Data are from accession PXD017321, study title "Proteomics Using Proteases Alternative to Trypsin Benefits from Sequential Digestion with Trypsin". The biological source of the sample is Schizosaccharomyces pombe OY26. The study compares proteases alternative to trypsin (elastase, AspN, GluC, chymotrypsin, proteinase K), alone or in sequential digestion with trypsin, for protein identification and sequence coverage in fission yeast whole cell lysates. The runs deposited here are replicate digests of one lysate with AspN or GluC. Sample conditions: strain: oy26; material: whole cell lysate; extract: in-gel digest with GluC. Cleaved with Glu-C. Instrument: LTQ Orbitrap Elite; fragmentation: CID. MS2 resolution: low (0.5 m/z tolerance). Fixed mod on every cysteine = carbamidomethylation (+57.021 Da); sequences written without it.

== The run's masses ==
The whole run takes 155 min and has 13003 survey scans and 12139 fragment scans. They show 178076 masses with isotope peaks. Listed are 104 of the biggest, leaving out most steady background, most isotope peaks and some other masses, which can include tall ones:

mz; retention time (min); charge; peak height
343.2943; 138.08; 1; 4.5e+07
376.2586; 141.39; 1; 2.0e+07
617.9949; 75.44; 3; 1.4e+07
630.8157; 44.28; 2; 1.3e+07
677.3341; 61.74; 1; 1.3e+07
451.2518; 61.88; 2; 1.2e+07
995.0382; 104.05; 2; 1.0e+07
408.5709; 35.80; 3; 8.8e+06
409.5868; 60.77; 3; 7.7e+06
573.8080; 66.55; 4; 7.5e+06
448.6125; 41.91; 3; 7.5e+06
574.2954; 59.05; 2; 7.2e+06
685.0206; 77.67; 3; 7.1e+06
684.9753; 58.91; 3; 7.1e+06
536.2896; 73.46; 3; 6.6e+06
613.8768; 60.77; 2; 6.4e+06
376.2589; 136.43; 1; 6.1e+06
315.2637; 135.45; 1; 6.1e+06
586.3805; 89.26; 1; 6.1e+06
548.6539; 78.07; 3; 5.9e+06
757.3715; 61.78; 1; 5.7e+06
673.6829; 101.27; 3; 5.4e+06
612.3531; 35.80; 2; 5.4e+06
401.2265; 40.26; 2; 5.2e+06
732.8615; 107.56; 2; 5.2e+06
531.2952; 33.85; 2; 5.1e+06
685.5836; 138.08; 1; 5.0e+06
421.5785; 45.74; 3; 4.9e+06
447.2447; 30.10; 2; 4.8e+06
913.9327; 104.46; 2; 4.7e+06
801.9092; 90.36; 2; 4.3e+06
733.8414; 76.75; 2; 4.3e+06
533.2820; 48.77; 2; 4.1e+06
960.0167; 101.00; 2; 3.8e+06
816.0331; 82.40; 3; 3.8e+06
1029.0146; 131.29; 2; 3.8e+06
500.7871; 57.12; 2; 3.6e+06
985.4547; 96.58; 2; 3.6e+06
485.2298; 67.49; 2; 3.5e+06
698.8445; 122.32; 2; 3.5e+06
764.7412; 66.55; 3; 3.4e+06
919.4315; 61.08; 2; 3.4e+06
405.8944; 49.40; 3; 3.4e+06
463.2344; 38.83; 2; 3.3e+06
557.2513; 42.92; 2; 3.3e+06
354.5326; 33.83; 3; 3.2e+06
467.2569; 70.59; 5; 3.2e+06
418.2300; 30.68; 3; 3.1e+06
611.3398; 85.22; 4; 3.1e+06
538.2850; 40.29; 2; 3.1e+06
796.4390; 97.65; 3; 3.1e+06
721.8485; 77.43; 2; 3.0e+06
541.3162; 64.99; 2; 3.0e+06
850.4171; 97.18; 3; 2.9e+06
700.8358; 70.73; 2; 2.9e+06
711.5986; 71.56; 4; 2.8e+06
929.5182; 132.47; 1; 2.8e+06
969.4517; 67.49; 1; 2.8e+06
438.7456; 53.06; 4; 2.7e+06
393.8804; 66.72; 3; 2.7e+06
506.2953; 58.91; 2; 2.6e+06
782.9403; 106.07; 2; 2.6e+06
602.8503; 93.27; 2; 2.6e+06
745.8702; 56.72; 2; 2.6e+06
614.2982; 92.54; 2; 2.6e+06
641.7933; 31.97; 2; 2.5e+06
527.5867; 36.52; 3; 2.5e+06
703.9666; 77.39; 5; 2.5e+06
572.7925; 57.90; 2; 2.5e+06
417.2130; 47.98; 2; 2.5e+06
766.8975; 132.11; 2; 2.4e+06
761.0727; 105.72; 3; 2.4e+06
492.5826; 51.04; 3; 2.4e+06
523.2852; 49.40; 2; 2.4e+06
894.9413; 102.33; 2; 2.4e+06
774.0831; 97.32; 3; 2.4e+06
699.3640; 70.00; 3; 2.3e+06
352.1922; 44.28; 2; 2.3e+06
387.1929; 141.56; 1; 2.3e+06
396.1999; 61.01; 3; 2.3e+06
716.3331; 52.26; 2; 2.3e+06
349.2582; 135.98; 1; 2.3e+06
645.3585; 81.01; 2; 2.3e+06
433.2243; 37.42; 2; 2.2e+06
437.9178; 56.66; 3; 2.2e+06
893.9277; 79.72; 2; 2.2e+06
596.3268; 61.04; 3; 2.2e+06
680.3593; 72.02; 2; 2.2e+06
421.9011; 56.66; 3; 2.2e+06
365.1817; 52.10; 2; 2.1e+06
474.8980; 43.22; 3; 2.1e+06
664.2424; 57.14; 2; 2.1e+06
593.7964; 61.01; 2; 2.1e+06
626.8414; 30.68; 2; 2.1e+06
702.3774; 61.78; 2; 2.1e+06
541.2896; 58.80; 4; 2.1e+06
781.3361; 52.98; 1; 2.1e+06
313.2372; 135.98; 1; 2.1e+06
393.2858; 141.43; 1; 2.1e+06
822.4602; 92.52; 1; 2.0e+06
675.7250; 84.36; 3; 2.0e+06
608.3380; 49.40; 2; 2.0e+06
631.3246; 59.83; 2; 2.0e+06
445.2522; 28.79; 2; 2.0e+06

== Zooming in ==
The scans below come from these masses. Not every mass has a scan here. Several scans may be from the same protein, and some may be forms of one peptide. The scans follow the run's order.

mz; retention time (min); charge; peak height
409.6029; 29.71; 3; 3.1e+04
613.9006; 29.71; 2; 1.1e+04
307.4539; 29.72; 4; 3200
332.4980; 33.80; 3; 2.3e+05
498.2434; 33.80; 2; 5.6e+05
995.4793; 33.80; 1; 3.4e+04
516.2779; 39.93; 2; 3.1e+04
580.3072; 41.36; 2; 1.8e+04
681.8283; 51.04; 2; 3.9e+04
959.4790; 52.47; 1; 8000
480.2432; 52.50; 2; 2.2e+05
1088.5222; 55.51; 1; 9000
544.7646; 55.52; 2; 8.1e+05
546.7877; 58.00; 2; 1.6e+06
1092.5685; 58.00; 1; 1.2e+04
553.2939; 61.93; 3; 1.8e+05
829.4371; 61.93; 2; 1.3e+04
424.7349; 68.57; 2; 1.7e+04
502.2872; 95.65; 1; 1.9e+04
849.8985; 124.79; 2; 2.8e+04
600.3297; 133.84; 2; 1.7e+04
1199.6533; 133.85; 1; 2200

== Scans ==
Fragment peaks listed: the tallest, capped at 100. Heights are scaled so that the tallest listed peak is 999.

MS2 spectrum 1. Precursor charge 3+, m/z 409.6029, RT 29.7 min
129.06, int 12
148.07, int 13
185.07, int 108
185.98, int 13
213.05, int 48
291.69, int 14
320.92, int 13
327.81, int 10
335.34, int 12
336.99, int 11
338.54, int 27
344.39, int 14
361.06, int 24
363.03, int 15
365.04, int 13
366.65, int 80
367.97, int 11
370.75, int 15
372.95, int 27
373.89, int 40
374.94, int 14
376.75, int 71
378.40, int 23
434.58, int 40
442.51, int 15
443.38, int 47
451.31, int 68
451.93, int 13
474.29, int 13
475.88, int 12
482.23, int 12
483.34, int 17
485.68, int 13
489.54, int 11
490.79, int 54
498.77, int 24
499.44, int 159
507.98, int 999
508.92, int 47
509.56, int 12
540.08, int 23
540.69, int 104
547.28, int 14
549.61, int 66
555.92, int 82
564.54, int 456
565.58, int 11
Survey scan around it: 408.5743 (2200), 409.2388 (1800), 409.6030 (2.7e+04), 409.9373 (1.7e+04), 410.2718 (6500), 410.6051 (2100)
Interpreted peaks:
y7 2+: 451.31
y8 2+ +L: 507.98
y9 2+ +L: 564.54
b2 +VL: 213.05
b9 2+: 540.69
a2: 185.07
Candidates:
1) VLLKKRKVNE [99%]
Protein: Large ribosomal subunit protein uL30A (rlp7, P17937)

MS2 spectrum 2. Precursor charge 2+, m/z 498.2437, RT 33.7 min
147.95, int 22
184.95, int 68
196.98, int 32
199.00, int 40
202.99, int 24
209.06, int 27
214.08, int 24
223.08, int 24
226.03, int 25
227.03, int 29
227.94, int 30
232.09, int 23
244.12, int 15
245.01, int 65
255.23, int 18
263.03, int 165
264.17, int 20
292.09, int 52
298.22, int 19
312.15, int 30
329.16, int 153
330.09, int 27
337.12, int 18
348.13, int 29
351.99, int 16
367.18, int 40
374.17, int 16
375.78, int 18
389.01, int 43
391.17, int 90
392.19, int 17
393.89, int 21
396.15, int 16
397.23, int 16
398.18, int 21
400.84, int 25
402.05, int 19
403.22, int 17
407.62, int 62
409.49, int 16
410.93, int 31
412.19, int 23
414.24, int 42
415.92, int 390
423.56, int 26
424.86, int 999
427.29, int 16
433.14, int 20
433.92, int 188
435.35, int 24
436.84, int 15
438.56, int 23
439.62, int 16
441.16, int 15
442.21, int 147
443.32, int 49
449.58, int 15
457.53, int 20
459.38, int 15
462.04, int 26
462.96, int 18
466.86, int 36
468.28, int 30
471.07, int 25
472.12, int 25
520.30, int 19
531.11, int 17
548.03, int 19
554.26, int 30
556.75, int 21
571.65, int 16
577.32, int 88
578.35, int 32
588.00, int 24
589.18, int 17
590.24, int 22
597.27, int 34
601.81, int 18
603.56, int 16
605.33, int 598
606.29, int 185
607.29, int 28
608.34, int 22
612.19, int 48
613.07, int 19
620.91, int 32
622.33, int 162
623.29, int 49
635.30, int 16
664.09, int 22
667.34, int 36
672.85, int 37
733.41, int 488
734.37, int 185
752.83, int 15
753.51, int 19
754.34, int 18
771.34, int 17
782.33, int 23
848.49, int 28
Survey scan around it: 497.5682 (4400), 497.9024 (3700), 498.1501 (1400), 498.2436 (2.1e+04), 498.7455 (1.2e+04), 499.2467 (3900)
Interpreted peaks:
y2 +DE: 263.03
y3 +K: 391.17
y4 +Y: 554.26
y5 +I: 667.34
y6 +D: 782.33
b2 +GR: 214.08
b3 +D: 329.16
b4 +I: 442.21
b5 +Y: 605.33
b6 +K: 733.41
b7 +D: 848.49
b7 2+: 424.86
b3-NH3: 312.15
b7-H2O 2+: 415.92
a4: 414.24
a5: 577.32
y3 M+1: 392.19
b4 M+1: 443.32
b5 M+1: 606.29
b6 M+1: 734.37
Candidates:
1) GRDIYKDE [99%]
Protein: Large ribosomal subunit protein uL6A (rpl901, Q10232) (or a close relative)

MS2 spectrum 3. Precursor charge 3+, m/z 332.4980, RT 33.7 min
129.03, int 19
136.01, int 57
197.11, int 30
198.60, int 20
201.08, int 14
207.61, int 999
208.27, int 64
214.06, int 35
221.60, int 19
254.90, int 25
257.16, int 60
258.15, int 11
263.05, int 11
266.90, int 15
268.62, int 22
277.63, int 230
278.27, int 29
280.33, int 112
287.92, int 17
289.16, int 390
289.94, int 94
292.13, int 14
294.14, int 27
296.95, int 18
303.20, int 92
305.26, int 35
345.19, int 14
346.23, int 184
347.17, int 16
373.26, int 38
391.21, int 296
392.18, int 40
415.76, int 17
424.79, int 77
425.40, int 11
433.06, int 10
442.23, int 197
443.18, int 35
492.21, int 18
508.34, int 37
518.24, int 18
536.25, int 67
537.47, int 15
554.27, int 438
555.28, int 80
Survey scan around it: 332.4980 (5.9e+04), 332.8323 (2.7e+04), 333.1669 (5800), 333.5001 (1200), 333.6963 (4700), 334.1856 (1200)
The same neutral mass as scan 2, in a different charge state and at about the same time. The peaks in common include scan 2's b2, b4, b7 2+, y3 and y4.
Interpreted peaks:
y3 +KDE: 391.21
y4 +Y: 554.27
y4 2+: 277.63
b2 +GR: 214.06
b4 +DI: 442.23
b5 2+ +Y: 303.20
b7 2+ +KD: 424.79
y3-H2O: 373.26
y4-H2O: 536.25
b2-NH3: 197.11
Imm-Y: 136.01
y3 M+1: 392.18
b4 M+1: 443.18
y4 M+1: 555.28
Candidates:
1) GRDIYKDE [99%]
Protein: Large ribosomal subunit protein uL6A (rpl901, Q10232) (or a close relative)

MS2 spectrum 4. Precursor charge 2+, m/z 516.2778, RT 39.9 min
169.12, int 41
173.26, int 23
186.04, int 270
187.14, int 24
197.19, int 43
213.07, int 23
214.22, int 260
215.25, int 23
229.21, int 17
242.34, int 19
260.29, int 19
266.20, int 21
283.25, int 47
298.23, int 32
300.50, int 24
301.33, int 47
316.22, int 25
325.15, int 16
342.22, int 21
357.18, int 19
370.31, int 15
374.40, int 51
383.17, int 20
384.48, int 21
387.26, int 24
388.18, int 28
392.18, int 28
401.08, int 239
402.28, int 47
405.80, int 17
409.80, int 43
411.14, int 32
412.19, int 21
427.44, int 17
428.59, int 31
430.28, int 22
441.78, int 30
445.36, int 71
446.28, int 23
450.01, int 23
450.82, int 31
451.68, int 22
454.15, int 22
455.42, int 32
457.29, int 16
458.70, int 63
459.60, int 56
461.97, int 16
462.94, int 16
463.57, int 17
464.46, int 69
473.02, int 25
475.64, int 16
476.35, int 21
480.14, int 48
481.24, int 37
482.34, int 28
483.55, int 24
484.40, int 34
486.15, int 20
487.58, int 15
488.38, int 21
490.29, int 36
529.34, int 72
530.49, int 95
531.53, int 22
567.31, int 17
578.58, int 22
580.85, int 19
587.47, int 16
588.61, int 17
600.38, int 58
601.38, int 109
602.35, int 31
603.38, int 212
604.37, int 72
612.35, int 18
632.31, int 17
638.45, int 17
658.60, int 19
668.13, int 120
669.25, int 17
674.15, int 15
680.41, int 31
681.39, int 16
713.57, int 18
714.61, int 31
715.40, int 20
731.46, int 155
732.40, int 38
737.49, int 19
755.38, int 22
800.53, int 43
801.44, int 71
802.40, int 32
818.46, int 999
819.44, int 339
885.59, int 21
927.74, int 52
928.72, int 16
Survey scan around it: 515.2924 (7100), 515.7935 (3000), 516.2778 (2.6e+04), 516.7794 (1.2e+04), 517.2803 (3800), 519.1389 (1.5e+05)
Interpreted peaks:
y3 +NIK: 374.40
y4 +A: 445.36
y6 +SA: 603.38
y7 +Q: 731.46
y8 +S: 818.46
b2 +NV: 214.22
b3 +S: 301.33
b9: 885.59
y8-H2O: 800.53
y8-NH3: 801.44
y8-H2O 2+: 401.08
b2-NH3: 197.19
b3-H2O: 283.25
b8-NH3: 755.38
y4 M+1: 446.28
y6 M+1: 604.37
y7 M+1: 732.40
y8-NH3 M+1: 802.40
y8 M+1: 819.44
Candidates:
1) NVSQSAANIK [99%]
Protein: Large ribosomal subunit protein uL6A (rpl901, Q10232) (or a close relative)

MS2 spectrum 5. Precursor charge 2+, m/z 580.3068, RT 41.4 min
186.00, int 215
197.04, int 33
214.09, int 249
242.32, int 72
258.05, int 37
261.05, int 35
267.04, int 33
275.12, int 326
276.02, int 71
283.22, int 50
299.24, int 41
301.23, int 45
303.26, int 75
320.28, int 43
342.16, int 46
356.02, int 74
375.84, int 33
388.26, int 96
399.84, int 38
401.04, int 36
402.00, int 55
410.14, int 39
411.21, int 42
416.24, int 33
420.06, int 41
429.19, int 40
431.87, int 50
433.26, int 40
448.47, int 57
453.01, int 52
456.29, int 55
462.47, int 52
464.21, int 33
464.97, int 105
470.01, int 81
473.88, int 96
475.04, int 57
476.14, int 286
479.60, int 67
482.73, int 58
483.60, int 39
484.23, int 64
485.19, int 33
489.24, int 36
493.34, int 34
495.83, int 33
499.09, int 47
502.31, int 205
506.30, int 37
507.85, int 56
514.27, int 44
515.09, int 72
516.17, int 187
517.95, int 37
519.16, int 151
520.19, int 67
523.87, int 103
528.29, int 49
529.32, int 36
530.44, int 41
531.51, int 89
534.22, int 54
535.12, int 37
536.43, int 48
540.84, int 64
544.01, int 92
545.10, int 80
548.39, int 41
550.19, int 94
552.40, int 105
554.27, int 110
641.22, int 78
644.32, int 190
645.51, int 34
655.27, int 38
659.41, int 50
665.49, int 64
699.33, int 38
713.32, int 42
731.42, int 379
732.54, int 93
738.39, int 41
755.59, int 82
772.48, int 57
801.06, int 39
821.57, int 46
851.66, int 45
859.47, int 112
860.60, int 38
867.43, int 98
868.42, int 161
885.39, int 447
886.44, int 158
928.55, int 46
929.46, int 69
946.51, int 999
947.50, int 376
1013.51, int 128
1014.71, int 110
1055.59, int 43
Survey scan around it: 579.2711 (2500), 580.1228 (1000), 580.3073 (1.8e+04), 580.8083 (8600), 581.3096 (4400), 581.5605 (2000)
Against scan 4, this peptide measures about 128.06 Da heavier. Recurring here: scan 4's b2, b3 and b9. Shifted by that mass: that scan's y3 to 502.31 (y4 here), y6 to 731.42 (y7 here), y7 to 859.47 (y8 here), y8 to 946.51 (y9 here).
Interpreted peaks:
y2 +KQ: 275.12
y3 +I: 388.26
y4 +N: 502.31
y6 +AA: 644.32
y7 +S: 731.42
y8 +Q: 859.47
y9 +S: 946.51
y9 2+: 473.88
b2 +NV: 214.09
b3 +S: 301.23
b4 +Q: 429.19
b5 +S: 516.17
b8 +AAN: 772.48
b9 +I: 885.39
b10 +K: 1013.51
y4-H2O: 484.23
y7-H2O: 713.32
y9-H2O: 928.55
y9-NH3: 929.46
b2-NH3: 197.04
b4-H2O: 411.21
b7-NH3: 641.22
b9-H2O: 867.43
b9-NH3: 868.42
a2: 186.00
y6 M+1: 645.51
y7 M+1: 732.54
y8 M+1: 860.60
b9 M+1: 886.44
y9 M+1: 947.50
Candidates:
1) NVSQSAANIKQ [99%]
Protein: Large ribosomal subunit protein uL6A (rpl901, Q10232) (or a close relative)

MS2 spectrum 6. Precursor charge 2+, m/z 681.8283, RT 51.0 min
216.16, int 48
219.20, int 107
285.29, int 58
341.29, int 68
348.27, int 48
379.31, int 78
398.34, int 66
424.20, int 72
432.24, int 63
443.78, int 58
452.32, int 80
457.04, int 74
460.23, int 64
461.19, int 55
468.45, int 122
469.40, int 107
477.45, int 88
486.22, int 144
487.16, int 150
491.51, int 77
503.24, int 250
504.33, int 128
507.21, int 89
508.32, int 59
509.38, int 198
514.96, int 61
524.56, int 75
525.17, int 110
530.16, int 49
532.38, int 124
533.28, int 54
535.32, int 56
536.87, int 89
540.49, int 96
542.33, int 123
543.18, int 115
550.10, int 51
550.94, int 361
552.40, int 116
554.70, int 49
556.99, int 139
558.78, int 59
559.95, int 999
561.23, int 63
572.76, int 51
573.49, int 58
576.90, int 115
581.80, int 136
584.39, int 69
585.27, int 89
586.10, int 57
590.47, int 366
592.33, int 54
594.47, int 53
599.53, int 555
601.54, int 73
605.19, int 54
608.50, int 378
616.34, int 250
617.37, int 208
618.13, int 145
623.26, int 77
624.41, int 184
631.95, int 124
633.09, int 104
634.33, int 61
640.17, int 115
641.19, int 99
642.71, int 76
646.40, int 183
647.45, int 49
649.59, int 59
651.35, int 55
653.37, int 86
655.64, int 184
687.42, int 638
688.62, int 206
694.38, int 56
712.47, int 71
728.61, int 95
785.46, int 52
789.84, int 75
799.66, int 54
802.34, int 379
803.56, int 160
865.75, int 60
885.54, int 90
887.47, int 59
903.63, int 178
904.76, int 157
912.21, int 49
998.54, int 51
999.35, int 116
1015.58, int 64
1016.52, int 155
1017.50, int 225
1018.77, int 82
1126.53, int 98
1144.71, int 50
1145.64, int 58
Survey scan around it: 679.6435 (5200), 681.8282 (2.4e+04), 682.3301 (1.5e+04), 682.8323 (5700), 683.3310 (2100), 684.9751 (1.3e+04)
Interpreted peaks: no assignments
Candidates: unknown

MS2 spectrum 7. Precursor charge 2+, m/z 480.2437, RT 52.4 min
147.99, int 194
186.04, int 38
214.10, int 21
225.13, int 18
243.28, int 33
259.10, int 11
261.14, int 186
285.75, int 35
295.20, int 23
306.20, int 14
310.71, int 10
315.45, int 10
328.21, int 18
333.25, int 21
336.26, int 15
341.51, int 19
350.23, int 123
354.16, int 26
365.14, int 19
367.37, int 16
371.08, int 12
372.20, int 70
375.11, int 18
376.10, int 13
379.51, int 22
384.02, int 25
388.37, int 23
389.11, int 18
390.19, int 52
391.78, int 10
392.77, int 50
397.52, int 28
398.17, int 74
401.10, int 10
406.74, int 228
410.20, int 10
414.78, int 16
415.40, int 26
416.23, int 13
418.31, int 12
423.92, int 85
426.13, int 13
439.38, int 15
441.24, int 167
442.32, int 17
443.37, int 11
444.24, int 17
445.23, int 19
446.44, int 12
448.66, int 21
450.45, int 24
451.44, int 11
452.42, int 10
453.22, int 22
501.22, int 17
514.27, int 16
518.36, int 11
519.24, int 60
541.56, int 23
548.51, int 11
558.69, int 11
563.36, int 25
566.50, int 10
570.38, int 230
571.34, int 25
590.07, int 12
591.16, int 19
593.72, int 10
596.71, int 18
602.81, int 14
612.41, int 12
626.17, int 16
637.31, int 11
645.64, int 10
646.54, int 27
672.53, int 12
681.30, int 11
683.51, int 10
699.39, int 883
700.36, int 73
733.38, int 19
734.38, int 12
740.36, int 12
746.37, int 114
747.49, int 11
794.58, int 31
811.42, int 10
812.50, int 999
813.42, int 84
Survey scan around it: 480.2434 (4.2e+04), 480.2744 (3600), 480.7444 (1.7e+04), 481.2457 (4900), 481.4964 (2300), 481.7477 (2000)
Interpreted peaks:
y1 +E: 147.99
y2 +L: 261.14
y3 +E: 390.19
y4 +E: 519.24
y6 +NI: 746.37
b2 +RG: 214.10
b4 +NI: 441.24
b5 +E: 570.38
b6 +E: 699.39
b6 2+: 350.23
b7 +L: 812.50
b7 2+: 406.74
y3-H2O: 372.20
a2: 186.04
b4 M+1: 442.32
b5 M+1: 571.34
b6 M+1: 700.36
y6 M+1: 747.49
b7 M+1: 813.42
Candidates:
1) RGNIEELE [99%]
Protein: Large ribosomal subunit protein uL6A (rpl901, Q10232) (or a close relative)

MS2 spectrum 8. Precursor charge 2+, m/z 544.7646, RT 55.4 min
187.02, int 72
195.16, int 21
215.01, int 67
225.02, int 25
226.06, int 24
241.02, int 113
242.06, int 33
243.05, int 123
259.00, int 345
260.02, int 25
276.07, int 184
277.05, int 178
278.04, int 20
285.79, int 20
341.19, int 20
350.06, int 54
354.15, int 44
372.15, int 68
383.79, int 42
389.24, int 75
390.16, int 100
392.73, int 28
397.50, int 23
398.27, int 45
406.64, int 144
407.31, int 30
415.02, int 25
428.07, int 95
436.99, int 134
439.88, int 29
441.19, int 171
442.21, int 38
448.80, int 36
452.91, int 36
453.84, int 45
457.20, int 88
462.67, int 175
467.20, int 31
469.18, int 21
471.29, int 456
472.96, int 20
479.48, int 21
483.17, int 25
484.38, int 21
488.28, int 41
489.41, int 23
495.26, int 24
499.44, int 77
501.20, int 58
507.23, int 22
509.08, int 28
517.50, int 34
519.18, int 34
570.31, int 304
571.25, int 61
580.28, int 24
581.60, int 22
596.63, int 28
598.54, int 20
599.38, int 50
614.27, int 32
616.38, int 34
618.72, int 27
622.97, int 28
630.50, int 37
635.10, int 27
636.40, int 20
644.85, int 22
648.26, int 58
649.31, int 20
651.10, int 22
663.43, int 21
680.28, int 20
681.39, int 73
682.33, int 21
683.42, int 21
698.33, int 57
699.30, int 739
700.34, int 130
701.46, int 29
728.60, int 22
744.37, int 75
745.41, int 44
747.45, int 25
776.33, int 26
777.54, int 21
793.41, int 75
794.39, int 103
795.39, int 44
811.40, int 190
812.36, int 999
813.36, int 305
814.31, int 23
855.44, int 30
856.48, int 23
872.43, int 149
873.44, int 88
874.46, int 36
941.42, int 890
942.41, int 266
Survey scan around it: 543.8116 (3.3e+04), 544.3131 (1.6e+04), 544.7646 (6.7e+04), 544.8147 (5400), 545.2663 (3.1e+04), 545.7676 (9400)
Against scan 7, this peptide measures about 129.04 Da heavier. The peaks in common include scan 7's b4, b5, b6, b7 and b7 2+. Shifted by that mass: that scan's y1 to 277.05 (y2 here), y2 to 390.16 (y3 here), y3 to 519.18 (y4 here), y4 to 648.26 (y5 here).
Interpreted peaks:
y2 +EE: 277.05
y3 +L: 390.16
y4 +E: 519.18
y5 +E: 648.26
b4: 441.19
b5 +E: 570.31
b6 +E: 699.30
b7 +L: 812.36
b7 2+: 406.64
b8 +E: 941.42
b8 2+: 471.29
y2-H2O: 259.00
y3-H2O: 372.15
y4-H2O: 501.20
b7-H2O: 794.39
b4 M+1: 442.21
b5 M+1: 571.25
y5 M+1: 649.31
b6 M+1: 700.34
b7 M+1: 813.36
b8 M+1: 942.41
Candidates:
1) RGNIEELEE [99%]
Protein: Large ribosomal subunit protein uL6A (rpl901, Q10232)

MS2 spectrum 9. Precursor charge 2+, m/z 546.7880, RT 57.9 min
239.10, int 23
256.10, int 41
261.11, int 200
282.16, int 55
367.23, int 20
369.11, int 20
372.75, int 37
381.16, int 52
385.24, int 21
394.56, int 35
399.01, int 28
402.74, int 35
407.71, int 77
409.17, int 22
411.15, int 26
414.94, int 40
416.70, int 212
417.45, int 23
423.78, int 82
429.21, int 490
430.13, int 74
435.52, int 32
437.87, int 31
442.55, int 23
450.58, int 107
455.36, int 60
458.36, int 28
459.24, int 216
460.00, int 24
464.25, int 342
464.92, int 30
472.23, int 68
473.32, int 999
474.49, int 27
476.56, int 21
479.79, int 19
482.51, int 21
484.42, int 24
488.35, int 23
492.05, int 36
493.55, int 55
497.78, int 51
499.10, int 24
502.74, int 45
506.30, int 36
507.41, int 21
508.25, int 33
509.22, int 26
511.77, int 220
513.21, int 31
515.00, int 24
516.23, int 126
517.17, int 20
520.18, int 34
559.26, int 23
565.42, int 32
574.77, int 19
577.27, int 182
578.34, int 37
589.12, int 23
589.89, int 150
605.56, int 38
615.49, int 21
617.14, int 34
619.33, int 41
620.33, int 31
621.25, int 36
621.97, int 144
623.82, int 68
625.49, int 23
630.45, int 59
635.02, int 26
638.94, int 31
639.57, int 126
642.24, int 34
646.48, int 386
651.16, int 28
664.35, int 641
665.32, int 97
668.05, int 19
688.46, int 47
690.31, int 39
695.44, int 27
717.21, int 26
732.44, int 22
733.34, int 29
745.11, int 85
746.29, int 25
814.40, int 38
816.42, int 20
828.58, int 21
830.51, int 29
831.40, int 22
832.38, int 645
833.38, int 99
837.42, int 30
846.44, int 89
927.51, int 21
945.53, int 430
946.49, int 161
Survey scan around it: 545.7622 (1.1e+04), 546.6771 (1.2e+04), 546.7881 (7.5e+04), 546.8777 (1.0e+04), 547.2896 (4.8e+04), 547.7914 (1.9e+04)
Interpreted peaks:
y2 +LE: 261.11
y4 +PA: 429.21
y5 +S: 516.23
y8 +YSA: 837.42
b2 +VR: 256.10
b4 +YS: 506.30
b5 +A: 577.27
b6 +S: 664.35
b8 +PA: 832.38
b8 2+: 416.70
b9 +L: 945.53
b9 2+: 473.32
y4-H2O: 411.15
b2-NH3: 239.10
b5-H2O: 559.26
b8-H2O: 814.40
b9-H2O: 927.51
y4 M+1: 430.13
y5 M+1: 517.17
b5 M+1: 578.34
b6 M+1: 665.32
b8 M+1: 833.38
b9 M+1: 946.49
Candidates:
1) VRYSASPALE [99%]
Protein: Large ribosomal subunit protein uL22A (rpl1701, O14339)

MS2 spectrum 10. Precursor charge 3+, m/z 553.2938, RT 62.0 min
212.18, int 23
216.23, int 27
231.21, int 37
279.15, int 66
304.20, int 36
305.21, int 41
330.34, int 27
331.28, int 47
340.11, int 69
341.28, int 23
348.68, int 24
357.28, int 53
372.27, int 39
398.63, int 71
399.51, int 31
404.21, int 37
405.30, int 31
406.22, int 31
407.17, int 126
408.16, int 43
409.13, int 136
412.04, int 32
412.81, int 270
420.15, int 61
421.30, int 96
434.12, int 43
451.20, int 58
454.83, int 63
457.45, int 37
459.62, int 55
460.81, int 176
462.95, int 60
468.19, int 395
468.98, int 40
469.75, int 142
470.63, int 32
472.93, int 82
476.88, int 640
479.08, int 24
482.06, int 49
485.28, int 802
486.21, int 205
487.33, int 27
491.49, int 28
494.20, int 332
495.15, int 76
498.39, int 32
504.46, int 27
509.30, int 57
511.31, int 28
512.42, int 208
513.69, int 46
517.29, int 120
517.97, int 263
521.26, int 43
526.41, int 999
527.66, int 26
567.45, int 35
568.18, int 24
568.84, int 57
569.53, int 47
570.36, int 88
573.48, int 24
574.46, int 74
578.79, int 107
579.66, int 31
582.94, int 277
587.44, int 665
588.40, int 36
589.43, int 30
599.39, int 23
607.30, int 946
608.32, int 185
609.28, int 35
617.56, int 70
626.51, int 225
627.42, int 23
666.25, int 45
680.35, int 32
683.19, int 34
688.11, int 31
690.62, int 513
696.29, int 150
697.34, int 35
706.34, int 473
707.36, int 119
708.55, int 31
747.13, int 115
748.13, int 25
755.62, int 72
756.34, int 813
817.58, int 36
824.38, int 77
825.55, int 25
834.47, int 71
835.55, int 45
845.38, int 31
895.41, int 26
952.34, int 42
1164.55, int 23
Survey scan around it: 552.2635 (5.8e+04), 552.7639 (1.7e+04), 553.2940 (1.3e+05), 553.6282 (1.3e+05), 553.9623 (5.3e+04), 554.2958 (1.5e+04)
Interpreted peaks:
y2 +ME: 279.15
y3 +K: 407.17
y4 +S: 494.20
y5 +L: 607.30
y6 +V: 706.34
y7 +Q: 834.47
y10 2+ +PNQ: 587.44
b4: 372.27
b5 +I: 485.28
b7 +PN: 696.29
b7 2+: 348.68
b8 +Q: 824.38
b8 2+: 412.81
b9 2+ +Q: 476.88
b10 2+ +V: 526.41
b11 +L: 1164.55
b11 2+: 582.94
b12 2+ +S: 626.51
b13 2+ +K: 690.62
b13 3+: 460.81
b14 2+ +M: 756.34
y8-H2O 2+: 472.93
b10-H2O 2+: 517.29
b14-H2O 2+: 747.13
y10-NH3 2+ or y10-H2O 2+: 578.79
y3 M+1: 408.16
b5 M+1: 486.21
y4 M+1: 495.15
y5 M+1: 608.32
b7 M+1: 697.34
y6 M+1: 707.36
b8 M+1: 825.55
y7 M+1: 835.55
Candidates:
1) SGRAIPNQQVLSKME [99%]
Protein: Multiprotein-bridging factor 1 (mbf1, O94700)

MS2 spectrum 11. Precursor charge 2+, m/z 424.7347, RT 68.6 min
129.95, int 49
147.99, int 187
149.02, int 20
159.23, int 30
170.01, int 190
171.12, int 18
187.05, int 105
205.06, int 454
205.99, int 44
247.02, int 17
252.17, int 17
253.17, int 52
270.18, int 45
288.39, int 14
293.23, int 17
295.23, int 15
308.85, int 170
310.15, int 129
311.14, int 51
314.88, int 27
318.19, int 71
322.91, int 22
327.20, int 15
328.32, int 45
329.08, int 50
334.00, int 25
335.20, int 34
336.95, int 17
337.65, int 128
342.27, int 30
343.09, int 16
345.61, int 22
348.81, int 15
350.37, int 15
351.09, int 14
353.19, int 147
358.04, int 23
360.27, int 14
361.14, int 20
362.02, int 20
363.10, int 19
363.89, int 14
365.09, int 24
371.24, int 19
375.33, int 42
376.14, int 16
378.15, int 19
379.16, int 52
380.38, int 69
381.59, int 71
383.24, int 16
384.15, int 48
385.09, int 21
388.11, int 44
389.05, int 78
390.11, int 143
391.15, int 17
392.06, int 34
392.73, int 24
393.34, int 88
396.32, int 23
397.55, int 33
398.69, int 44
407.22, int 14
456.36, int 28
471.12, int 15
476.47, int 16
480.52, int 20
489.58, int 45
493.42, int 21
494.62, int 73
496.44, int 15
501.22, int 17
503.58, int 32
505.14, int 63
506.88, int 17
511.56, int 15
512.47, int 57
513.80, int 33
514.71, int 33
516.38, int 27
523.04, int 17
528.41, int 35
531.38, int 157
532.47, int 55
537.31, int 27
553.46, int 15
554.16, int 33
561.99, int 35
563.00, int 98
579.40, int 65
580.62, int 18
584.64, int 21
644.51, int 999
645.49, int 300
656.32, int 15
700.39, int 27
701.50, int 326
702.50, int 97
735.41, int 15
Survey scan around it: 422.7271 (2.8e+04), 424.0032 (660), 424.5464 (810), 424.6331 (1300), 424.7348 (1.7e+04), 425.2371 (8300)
Interpreted peaks:
y1 +E: 147.99
y2 +G: 205.06
y3 +L: 318.19
y5 +NF: 579.40
b2 +IR: 270.18
b4 +NF: 531.38
b5 +L: 644.51
b6 +G: 701.50
y2-H2O: 187.05
b2-NH3: 253.17
b4 M+1: 532.47
b5 M+1: 645.49
b6 M+1: 702.50
Candidates:
1) IRNFLGE [95%]
Protein: Large ribosomal subunit protein uL6A (rpl901, Q10232) (or a close relative)

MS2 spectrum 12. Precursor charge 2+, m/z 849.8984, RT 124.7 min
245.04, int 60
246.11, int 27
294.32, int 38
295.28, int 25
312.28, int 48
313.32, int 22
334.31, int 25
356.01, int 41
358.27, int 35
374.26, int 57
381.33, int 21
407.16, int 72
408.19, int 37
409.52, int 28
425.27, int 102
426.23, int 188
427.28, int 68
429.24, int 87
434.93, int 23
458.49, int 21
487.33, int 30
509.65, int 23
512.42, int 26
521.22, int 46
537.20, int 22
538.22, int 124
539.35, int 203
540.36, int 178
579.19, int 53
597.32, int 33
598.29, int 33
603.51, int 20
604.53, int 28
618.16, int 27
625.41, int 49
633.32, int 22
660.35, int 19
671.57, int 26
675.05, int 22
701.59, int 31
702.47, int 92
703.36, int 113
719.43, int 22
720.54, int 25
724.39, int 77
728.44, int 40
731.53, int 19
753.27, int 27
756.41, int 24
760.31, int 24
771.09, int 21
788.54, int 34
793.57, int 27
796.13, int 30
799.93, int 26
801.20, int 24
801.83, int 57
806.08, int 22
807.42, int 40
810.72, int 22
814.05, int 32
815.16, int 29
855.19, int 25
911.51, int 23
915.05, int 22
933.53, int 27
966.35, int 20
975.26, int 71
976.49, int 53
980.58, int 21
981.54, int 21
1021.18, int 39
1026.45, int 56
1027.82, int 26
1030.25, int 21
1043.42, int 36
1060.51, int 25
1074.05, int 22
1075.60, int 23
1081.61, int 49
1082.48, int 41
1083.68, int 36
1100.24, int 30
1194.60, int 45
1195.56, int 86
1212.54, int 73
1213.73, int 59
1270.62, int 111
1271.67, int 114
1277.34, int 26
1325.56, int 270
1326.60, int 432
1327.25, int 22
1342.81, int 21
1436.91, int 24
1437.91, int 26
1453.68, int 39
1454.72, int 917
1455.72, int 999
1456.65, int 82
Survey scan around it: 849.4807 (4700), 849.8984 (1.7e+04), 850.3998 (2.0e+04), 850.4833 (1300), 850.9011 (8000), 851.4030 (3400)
Interpreted peaks:
y2 +PE: 245.04
y3 +E: 374.26
y4 +L: 487.33
y5 +M: 618.16
y6 +T: 719.43
y11: 1270.62
b4: 429.24
b6 +PV: 625.41
b7 +V: 724.39
b9 +QQ: 980.58
b10 +T: 1081.61
b11 +M: 1212.54
b12 +L: 1325.56
b13 +E: 1454.72
b11-H2O: 1194.60
b11-NH3: 1195.56
a6: 597.32
b10 M+1: 1082.48
b11 M+1: 1213.73
b13 M+1: 1455.72
Candidates:
1) (+42.01)-AEDAPVVQQTMLEPE [99%]
Protein: Large ribosomal subunit protein uL30A (rlp7, P17937)

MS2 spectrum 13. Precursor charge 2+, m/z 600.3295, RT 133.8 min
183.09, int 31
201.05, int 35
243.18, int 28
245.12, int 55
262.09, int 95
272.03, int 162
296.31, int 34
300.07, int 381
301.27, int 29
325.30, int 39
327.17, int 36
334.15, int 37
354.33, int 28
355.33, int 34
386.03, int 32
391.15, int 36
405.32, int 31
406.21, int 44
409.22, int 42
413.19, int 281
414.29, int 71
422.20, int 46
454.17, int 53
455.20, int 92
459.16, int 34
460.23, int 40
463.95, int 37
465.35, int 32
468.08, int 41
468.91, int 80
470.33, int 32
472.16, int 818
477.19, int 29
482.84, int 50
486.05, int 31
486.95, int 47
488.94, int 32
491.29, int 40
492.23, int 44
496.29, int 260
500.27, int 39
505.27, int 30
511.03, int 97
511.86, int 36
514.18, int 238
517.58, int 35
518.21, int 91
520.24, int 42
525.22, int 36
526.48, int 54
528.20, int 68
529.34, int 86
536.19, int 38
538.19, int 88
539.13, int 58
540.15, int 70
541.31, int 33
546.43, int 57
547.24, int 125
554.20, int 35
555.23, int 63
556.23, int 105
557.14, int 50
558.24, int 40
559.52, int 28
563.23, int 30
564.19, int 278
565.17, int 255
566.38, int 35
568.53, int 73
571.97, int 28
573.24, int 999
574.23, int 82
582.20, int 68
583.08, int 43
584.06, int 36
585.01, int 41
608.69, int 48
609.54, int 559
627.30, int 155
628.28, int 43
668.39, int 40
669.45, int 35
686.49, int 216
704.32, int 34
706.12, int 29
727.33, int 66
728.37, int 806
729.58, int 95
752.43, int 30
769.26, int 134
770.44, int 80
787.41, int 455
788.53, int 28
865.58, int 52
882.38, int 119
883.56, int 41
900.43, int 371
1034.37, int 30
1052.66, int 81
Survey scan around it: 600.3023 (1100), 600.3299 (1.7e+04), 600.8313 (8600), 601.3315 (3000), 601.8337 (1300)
Interpreted peaks:
y2 +NE: 262.09
y4 +PL: 472.16
y5 +T: 573.24
y6 +L: 686.49
y7 +T: 787.41
y8 +I: 900.43
b2 +(+42.01)-SA: 201.05
b3 +V: 300.07
b4 +I: 413.19
b5 +T: 514.18
b6 +L: 627.30
b7 +T: 728.37
b10 +PLN: 1052.66
y4-H2O: 454.17
y4-NH3: 455.20
y5-H2O: 555.23
y5-NH3: 556.23
y6-H2O: 668.39
y8-H2O: 882.38
b2-H2O: 183.09
b5-H2O: 496.29
a3: 272.03
b4 M+1: 414.29
y5-NH3 M+1: 557.14
y5 M+1: 574.23
b6 M+1: 628.28
y7 M+1: 788.53
y8-H2O M+1: 883.56
Candidates:
1) (+42.01)-SAVITLTPLNE [99%]
Protein: Uncharacterized protein C3H7.13 (SPBC3H7.13, O74388)

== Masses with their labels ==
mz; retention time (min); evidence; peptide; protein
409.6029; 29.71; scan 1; VLLKKRKVNE; rlp7
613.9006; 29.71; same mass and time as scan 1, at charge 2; VLLKKRKVNE; rlp7
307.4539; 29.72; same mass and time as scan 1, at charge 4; VLLKKRKVNE; rlp7
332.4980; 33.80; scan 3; GRDIYKDE; rpl901 (or a close relative)
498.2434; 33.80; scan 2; GRDIYKDE; rpl901 (or a close relative)
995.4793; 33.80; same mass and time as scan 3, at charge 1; GRDIYKDE; rpl901 (or a close relative)
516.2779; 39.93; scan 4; NVSQSAANIK; rpl901 (or a close relative)
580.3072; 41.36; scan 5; NVSQSAANIKQ; rpl901 (or a close relative)
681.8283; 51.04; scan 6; not assigned; -
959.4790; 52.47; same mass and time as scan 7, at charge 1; RGNIEELE; rpl901 (or a close relative)
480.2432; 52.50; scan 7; RGNIEELE; rpl901 (or a close relative)
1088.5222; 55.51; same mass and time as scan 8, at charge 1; RGNIEELEE; rpl901
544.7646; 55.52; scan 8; RGNIEELEE; rpl901
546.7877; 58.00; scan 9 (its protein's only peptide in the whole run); VRYSASPALE; rpl1701 (rests on one peptide)
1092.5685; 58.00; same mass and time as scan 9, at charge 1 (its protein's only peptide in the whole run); VRYSASPALE; rpl1701 (rests on one peptide)
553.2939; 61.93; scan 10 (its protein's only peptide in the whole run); SGRAIPNQQVLSKME; mbf1 (rests on one peptide)
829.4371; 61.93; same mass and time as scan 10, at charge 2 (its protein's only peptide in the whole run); SGRAIPNQQVLSKME; mbf1 (rests on one peptide)
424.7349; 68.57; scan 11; IRNFLGE; rpl901 (or a close relative)
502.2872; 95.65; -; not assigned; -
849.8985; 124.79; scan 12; (+42.01)-AEDAPVVQQTMLEPE; rlp7
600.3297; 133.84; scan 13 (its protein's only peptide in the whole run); (+42.01)-SAVITLTPLNE; SPBC3H7.13 (rests on one peptide)
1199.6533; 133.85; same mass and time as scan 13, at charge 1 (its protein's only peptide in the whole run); (+42.01)-SAVITLTPLNE; SPBC3H7.13 (rests on one peptide)

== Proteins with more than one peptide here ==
- Scans 1 and 12: 2 peptides of Large ribosomal subunit protein uL30A (rlp7, P17937). These scans cover residues 2-26 of its 249 residues.
- Scans 2, 3, 4, 5, 7, 8 and 11: 6 peptides of Large ribosomal subunit protein uL6A (rpl901, Q10232). These scans cover residues 2-9, 112-118, 151-161 and 182-190 of its 190 residues. 5 of the peptides could also come from a close relative.